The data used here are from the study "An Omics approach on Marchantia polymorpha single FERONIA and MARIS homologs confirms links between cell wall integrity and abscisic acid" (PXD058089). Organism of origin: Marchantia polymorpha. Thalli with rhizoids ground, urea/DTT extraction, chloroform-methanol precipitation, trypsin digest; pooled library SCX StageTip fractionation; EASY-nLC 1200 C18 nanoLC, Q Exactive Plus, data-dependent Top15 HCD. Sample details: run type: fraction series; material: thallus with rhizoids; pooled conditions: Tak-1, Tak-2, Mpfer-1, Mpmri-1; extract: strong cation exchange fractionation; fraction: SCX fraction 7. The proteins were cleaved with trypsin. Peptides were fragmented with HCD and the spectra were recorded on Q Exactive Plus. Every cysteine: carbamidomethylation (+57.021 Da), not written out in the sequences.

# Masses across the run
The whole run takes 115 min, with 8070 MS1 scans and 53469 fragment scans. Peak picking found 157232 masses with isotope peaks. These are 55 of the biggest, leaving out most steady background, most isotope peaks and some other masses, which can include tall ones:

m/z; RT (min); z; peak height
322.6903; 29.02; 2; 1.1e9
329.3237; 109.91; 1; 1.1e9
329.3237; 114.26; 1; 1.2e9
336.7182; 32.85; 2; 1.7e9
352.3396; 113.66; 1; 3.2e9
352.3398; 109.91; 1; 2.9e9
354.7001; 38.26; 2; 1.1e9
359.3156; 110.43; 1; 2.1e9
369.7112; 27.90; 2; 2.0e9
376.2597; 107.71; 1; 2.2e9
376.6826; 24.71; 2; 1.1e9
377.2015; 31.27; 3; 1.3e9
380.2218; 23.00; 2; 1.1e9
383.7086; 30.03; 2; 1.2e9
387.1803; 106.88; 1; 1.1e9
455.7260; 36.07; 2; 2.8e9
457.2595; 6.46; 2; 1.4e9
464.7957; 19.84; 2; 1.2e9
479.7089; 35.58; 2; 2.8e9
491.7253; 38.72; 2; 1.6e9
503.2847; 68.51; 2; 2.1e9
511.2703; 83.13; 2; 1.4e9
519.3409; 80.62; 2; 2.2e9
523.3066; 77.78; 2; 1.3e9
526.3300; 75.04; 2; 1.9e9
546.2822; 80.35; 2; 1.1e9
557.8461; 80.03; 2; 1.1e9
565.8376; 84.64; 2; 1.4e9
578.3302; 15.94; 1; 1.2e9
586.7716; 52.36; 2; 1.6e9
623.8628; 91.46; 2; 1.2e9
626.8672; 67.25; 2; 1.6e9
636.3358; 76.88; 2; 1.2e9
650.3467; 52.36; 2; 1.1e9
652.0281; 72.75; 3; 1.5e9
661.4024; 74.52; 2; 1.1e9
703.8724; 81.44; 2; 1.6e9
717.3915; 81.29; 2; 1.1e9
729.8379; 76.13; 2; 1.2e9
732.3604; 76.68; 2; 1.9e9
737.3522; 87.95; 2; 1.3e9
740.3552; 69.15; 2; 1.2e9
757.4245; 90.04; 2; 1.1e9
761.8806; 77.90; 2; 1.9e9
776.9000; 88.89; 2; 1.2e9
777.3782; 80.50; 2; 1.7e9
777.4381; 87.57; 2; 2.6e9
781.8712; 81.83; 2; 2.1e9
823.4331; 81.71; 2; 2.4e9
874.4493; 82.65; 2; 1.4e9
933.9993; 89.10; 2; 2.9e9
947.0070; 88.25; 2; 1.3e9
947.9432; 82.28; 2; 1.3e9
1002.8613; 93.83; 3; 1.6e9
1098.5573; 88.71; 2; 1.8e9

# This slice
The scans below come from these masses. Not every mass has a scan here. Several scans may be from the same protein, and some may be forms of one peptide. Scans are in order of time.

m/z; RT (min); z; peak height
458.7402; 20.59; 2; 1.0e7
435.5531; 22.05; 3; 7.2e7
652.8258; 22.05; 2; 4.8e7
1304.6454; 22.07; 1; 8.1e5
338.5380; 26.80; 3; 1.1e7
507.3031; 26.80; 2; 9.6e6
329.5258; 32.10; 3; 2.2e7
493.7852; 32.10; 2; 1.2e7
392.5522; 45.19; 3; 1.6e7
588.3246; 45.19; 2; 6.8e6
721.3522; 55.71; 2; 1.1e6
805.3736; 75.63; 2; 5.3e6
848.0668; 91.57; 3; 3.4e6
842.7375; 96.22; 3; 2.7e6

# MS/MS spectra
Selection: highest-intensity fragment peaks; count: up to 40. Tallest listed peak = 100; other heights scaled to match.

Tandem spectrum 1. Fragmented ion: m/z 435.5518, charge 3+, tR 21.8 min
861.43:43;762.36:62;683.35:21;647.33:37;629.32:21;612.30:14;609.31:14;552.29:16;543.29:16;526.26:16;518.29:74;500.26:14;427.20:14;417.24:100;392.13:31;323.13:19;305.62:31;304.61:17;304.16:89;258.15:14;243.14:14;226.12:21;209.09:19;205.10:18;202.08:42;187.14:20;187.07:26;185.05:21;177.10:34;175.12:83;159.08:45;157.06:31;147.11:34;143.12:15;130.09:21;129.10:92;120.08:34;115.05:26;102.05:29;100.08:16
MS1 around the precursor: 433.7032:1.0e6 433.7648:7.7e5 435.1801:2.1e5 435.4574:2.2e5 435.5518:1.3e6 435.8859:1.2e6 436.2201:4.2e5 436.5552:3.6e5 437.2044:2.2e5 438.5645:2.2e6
Peptide call: SNNKVDETIER
Est. probability: 99%
Could also be: -
Matched peaks: {"175.12": "y1 +R", "304.16": "y2 +E", "417.24": "y3 +I", "518.29": "y4 +T", "647.33": "y5 +E", "762.36": "y6 +D", "861.43": "y7 +V", "552.29": "y9++ +NK", "609.31": "y10++ +N", "202.08": "b2 +SN", "543.29": "b5 +NKV", "629.32": "y5-H2O", "185.05": "b2-NH3", "427.20": "b4-NH3", "526.26": "b5-NH3", "243.14": "internal-NK", "102.05": "imm(E)"}

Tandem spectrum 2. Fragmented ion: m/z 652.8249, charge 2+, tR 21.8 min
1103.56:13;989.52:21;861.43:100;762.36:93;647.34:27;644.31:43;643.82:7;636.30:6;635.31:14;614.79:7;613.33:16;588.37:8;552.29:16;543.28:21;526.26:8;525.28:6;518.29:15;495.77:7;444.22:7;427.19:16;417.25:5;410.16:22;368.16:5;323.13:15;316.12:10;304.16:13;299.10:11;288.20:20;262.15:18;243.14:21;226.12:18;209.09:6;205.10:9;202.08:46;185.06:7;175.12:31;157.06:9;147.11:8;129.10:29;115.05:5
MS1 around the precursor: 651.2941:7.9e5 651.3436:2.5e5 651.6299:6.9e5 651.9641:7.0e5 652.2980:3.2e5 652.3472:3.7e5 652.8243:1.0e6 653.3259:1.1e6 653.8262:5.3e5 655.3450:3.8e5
The same neutral mass as scan 1, at another charge and at about the same time. Recurring here: scan 1's y1, y2, y3, y4, y5, y6, y7 and y9++.
Peptide call: SNNKVDETIER
Est. probability: 99%
Could also be: -
Matched peaks: {"175.12": "y1 +R", "304.16": "y2 +E", "417.25": "y3 +I", "518.29": "y4 +T", "647.34": "y5 +E", "762.36": "y6 +D", "861.43": "y7 +V", "989.52": "y8 +K", "1103.56": "y9 +N", "552.29": "y9++", "202.08": "b2 +SN", "316.12": "b3 +N", "444.22": "b4 +K", "543.28": "b5 +V", "185.06": "b2-NH3", "299.10": "b3-NH3", "427.19": "b4-NH3", "525.28": "b5-H2O", "526.26": "b5-NH3", "643.82": "parent-H2O++", "644.31": "parent-NH3++", "243.14": "internal-NK"}

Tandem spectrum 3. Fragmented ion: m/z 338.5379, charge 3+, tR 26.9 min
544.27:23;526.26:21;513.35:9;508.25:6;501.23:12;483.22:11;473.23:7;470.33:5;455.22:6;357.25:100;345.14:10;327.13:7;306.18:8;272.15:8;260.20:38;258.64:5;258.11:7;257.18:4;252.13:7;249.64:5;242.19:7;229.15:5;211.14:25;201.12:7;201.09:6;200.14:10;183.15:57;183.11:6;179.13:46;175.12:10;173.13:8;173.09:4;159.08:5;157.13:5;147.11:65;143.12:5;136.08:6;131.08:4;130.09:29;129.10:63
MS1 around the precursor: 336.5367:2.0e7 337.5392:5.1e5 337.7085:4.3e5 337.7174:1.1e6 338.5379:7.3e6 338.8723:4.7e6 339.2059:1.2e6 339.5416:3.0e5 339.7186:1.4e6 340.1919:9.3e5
Peptide call: AKAEGSLPLK
Est. probability: 99%
Could also be: -
Matched peaks: {"147.11": "y1 +K", "260.20": "y2 +L", "357.25": "y3 +P", "179.13": "y3++", "470.33": "y4 +L", "200.14": "b2 +AK", "544.27": "b6", "129.10": "y1-H2O", "130.09": "y1-NH3", "242.19": "y2-H2O", "183.11": "b2-NH3", "526.26": "b6-H2O", "173.09": "internal-AE-CO", "173.13": "internal-SL-CO", "183.15": "internal-LP-CO", "201.09": "internal-AE", "201.12": "internal-SL", "211.14": "internal-LP", "258.11": "internal-AEG", "345.14": "internal-AEGS"}

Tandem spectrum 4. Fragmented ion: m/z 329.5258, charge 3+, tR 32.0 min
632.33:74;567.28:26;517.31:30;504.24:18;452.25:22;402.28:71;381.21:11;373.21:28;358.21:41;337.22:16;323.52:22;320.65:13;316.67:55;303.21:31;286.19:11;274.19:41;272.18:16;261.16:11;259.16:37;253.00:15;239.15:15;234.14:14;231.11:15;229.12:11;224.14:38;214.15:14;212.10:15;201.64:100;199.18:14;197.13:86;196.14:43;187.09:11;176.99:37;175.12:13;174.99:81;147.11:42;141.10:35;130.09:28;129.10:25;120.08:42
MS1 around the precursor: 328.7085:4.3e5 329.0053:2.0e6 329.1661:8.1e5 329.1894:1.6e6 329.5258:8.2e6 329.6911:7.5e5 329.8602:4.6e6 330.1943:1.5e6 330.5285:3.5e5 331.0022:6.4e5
Peptide call: QLIDDVRK
Est. probability: 99%
Could also be: -
Matched peaks: {"147.11": "y1 +K", "303.21": "y2 +R", "402.28": "y3 +V", "201.64": "y3++", "517.31": "y4 +D", "259.16": "y4++", "632.33": "y5 +D", "316.67": "y5++", "373.21": "y6++ +I", "129.10": "y1-H2O", "130.09": "y1-NH3", "286.19": "y2-NH3", "224.14": "b2-H2O", "337.22": "b3-H2O", "452.25": "b4-H2O", "567.28": "b5-H2O", "214.15": "a2", "323.52": "parent-H2O+++", "229.12": "internal-ID"}

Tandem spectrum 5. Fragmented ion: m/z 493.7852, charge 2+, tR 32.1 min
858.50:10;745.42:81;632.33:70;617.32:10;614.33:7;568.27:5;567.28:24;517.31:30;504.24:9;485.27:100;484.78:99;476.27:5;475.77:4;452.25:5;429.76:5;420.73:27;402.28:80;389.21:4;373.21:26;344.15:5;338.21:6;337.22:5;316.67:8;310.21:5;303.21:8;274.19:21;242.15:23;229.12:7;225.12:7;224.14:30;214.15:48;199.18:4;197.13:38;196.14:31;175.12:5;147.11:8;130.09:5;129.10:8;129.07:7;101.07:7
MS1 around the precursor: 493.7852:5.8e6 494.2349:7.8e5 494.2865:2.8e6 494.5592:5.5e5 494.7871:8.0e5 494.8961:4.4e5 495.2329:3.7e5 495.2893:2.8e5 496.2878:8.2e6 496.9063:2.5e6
The same neutral mass as scan 4, in a different charge state and at about the same time. Shared peaks include scan 4's y1, y2, y3, y4, y5, y5++ and y6++.
Peptide call: QLIDDVRK
Est. probability: 99%
Could also be: -
Matched peaks: {"147.11": "y1 +K", "303.21": "y2 +R", "402.28": "y3 +V", "517.31": "y4 +D", "632.33": "y5 +D", "316.67": "y5++", "745.42": "y6 +I", "373.21": "y6++", "858.50": "y7 +L", "429.76": "y7++", "242.15": "b2 +QL", "420.73": "b7++", "129.10": "y1-H2O", "130.09": "y1-NH3", "614.33": "y5-H2O", "224.14": "b2-H2O", "225.12": "b2-NH3", "337.22": "b3-H2O", "338.21": "b3-NH3", "452.25": "b4-H2O", "567.28": "b5-H2O", "101.07": "a1", "214.15": "a2", "484.78": "parent-H2O++", "485.27": "parent-NH3++", "229.12": "internal-ID", "344.15": "internal-IDD"}

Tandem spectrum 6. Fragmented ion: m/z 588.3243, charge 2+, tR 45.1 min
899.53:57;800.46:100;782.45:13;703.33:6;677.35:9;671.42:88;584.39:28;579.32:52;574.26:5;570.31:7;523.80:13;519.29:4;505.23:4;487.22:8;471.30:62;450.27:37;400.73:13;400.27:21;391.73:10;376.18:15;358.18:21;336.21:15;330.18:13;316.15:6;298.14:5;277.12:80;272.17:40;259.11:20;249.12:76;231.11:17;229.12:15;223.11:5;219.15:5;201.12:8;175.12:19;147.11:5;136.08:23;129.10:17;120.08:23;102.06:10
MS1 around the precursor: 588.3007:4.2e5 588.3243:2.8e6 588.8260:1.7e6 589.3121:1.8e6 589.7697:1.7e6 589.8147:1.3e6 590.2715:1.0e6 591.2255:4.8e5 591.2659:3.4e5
Peptide call: EFVESIAKPR
Est. probability: 99%
Could also be: -
Matched peaks: {"175.12": "y1 +R", "272.17": "y2 +P", "400.27": "y3 +K", "471.30": "y4 +A", "584.39": "y5 +I", "671.42": "y6 +S", "336.21": "y6++", "800.46": "y7 +E", "400.73": "y7++", "899.53": "y8 +V", "450.27": "y8++", "523.80": "y9++ +F", "277.12": "b2 +EF", "376.18": "b3 +V", "505.23": "b4 +E", "782.45": "y7-H2O", "391.73": "y7-H2O++", "259.11": "b2-H2O", "358.18": "b3-H2O", "487.22": "b4-H2O", "574.26": "b5-H2O", "102.06": "a1", "249.12": "a2", "579.32": "parent-H2O++", "201.12": "internal-SI", "229.12": "internal-VE", "298.14": "internal-VES-H2O", "316.15": "internal-VES", "120.08": "imm(F)"}

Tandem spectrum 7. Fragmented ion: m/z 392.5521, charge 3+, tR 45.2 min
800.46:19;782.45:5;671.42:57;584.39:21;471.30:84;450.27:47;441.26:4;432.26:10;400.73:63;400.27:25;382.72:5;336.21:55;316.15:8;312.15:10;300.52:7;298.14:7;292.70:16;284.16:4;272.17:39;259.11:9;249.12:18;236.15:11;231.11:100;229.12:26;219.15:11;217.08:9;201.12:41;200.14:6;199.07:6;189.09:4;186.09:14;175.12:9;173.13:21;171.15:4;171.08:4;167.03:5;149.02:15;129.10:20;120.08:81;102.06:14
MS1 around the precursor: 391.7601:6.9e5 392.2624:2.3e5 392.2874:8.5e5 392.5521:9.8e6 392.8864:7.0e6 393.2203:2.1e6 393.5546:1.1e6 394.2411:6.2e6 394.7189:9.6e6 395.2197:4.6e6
The same neutral mass as scan 6, at another charge and at about the same time. The peaks in common include scan 6's y3, y4, y5, y6, y6++, y7, y7++ and y8++.
Peptide call: EFVESIAKPR
Est. probability: 99%
Could also be: -
Matched peaks: {"175.12": "y1 +R", "272.17": "y2 +P", "400.27": "y3 +K", "471.30": "y4 +A", "236.15": "y4++", "584.39": "y5 +I", "292.70": "y5++", "671.42": "y6 +S", "336.21": "y6++", "800.46": "y7 +E", "400.73": "y7++", "450.27": "y8++ +V", "300.52": "y8+++", "782.45": "y7-H2O", "441.26": "y8-H2O++", "259.11": "b2-H2O", "102.06": "a1", "249.12": "a2", "173.13": "internal-SI-CO", "189.09": "internal-ES-CO", "199.07": "internal-ES-H2O", "200.14": "internal-AK", "201.12": "internal-SI", "217.08": "internal-ES", "229.12": "internal-VE", "298.14": "internal-VES-H2O", "316.15": "internal-VES", "120.08": "imm(F)"}

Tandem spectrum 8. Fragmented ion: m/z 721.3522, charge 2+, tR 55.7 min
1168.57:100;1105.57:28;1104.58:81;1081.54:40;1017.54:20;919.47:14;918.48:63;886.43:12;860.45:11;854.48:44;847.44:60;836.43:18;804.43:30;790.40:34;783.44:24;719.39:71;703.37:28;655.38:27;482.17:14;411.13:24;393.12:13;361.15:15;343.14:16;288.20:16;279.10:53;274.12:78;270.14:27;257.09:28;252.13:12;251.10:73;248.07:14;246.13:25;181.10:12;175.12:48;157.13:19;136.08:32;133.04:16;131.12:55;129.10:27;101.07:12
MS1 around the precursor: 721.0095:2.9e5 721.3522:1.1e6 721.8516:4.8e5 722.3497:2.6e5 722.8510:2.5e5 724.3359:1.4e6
Peptide call: ICSYAQGM[Oxidation]NLIR
Est. probability: 99%
Could also be: -
Matched peaks: {"175.12": "y1 +R", "288.20": "y2 +I", "719.39": "y6", "847.44": "y7 +Q", "918.48": "y8 +A", "1081.54": "y9 +Y", "1168.57": "y10 +S", "274.12": "b2 +IC", "361.15": "b3 +S", "655.38": "y6-CH4SO", "783.44": "y7-CH4SO", "854.48": "y8-CH4SO", "1017.54": "y9-CH4SO", "1104.58": "y10-CH4SO", "343.14": "b3-H2O", "246.13": "a2", "248.07": "internal-CS", "251.10": "internal-SY", "393.12": "internal-CSY-H2O", "411.13": "internal-CSY", "482.17": "internal-CSYA", "101.07": "imm(Q)", "133.04": "imm(C(cam))", "136.08": "imm(Y)"}

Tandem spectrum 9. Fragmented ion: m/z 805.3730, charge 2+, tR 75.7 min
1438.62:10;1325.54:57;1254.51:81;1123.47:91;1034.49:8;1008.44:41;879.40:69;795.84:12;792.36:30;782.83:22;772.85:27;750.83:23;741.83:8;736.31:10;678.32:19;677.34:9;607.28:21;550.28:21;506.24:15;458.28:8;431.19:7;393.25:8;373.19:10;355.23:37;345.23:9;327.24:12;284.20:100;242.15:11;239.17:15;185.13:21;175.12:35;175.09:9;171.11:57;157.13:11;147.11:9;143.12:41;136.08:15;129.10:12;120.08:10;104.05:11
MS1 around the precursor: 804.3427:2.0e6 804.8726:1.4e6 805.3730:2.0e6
Peptide call: not identified

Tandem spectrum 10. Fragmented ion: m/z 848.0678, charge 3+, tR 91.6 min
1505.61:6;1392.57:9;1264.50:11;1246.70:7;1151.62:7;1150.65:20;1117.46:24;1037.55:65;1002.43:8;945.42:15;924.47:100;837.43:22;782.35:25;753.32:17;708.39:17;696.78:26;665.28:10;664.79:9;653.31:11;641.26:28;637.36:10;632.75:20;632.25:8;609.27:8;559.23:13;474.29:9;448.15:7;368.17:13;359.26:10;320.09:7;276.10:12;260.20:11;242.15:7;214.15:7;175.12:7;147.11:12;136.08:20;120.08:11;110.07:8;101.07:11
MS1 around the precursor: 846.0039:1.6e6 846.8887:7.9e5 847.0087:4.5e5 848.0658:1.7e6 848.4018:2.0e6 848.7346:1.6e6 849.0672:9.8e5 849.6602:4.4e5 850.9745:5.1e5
Peptide call: MVHN[Deamidated]GIEYGDM[Oxidation]QLISEAYDVLK
Est. probability: 95%
Could also be: -
Matched peaks: {"147.11": "y1 +K", "260.20": "y2 +L", "359.26": "y3 +V", "474.29": "y4 +D", "708.39": "y6 +AY", "837.43": "y7 +E", "924.47": "y8 +S", "1037.55": "y9 +I", "368.17": "b3 +MVH", "653.31": "b6 +N[Deamidated]GI", "782.35": "b7 +E", "945.42": "b8 +Y", "1002.43": "b9 +G", "1117.46": "b10 +D", "559.23": "b10++", "1264.50": "b11 +M[Oxidation]", "632.75": "b11++", "696.78": "b12++ +Q", "753.32": "b13++ +L", "214.15": "internal-QL-CO", "242.15": "internal-QL", "276.10": "internal-M[Oxidation]Q", "320.09": "internal-GDM[Oxidation]", "448.15": "internal-GDM[Oxidation]Q", "101.07": "imm(Q)", "110.07": "imm(H)", "136.08": "imm(Y)"}

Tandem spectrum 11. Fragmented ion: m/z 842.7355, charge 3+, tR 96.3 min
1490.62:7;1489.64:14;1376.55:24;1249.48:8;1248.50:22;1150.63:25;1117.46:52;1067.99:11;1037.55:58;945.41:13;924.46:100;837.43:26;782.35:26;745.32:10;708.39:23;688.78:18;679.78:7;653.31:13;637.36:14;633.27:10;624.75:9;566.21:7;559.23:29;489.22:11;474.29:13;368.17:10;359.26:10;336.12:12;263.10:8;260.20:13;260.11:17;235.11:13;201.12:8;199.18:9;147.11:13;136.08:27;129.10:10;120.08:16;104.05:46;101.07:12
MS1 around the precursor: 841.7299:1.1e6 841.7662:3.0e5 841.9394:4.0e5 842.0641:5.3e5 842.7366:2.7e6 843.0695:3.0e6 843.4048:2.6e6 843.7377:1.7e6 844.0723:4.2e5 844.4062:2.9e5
Against scan 10, the neutral mass is about 16.00 Da lighter. Recurring here: scan 10's y1, y2, y3, y4, y6, y7, y8 and y9. Moved by the same mass, divided by the ion's charge: scan 10's b11 to 1248.50, b11++ to 624.75, b12++ to 688.78, b13++ to 745.32.
Peptide call: MVHN[Deamidated]GIEYGDMQLISEAYDVLK
Est. probability: 95%
Could also be: -
Matched peaks: {"147.11": "y1 +K", "260.20": "y2 +L", "359.26": "y3 +V", "474.29": "y4 +D", "637.36": "y5 +Y", "708.39": "y6 +A", "837.43": "y7 +E", "924.46": "y8 +S", "1037.55": "y9 +I", "1150.63": "y10 +L", "368.17": "b3 +MVH", "653.31": "b6 +N[Deamidated]GI", "782.35": "b7 +E", "945.41": "b8 +Y", "1117.46": "b10 +GD", "559.23": "b10++", "1248.50": "b11 +M", "624.75": "b11++", "1376.55": "b12 +Q", "688.78": "b12++", "1489.64": "b13 +L", "745.32": "b13++", "129.10": "y1-H2O", "679.78": "b12-H2O++", "201.12": "internal-IS", "235.11": "internal-AY", "260.11": "internal-MQ", "336.12": "internal-YGD", "101.07": "imm(Q)", "104.05": "imm(M)", "136.08": "imm(Y)"}

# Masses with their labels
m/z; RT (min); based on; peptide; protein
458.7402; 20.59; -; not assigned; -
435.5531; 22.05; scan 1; SNNKVDETIER; 6-phosphogluconate dehydrogenase, decarboxylating (A0AAF6BH09)
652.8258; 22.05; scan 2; SNNKVDETIER; 6-phosphogluconate dehydrogenase, decarboxylating (A0AAF6BH09)
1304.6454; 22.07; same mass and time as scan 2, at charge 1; SNNKVDETIER; 6-phosphogluconate dehydrogenase, decarboxylating (A0AAF6BH09)
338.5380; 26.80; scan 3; AKAEGSLPLK; 6-phosphogluconate dehydrogenase, decarboxylating (A0AAF6BH09)
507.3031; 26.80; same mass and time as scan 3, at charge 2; AKAEGSLPLK; 6-phosphogluconate dehydrogenase, decarboxylating (A0AAF6BH09)
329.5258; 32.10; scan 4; QLIDDVRK; 6-phosphogluconate dehydrogenase, decarboxylating (A0AAF6BH09)
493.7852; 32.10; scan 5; QLIDDVRK; 6-phosphogluconate dehydrogenase, decarboxylating (A0AAF6BH09)
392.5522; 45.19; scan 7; EFVESIAKPR; 6-phosphogluconate dehydrogenase, decarboxylating (A0AAF6BH09)
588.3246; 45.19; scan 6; EFVESIAKPR; 6-phosphogluconate dehydrogenase, decarboxylating (A0AAF6BH09)
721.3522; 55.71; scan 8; ICSYAQGM[Oxidation]NLIR; 6-phosphogluconate dehydrogenase, decarboxylating (A0AAF6BH09)
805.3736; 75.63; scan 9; not assigned; -
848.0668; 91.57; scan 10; MVHN[Deamidated]GIEYGDM[Oxidation]QLISEAYDVLK; 6-phosphogluconate dehydrogenase, decarboxylating (A0AAF6BH09)
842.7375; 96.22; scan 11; MVHN[Deamidated]GIEYGDMQLISEAYDVLK; 6-phosphogluconate dehydrogenase, decarboxylating (A0AAF6BH09)

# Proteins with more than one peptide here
- Scans 1, 2, 3, 4, 5, 6, 7, 8, 10 and 11: 6 peptides of 6-phosphogluconate dehydrogenase, decarboxylating (Mp_5g10660, A0AAF6BH09). These scans cover residues 38-58, 65-74, 189-210, 327-334 and 341-352 of its 490 residues.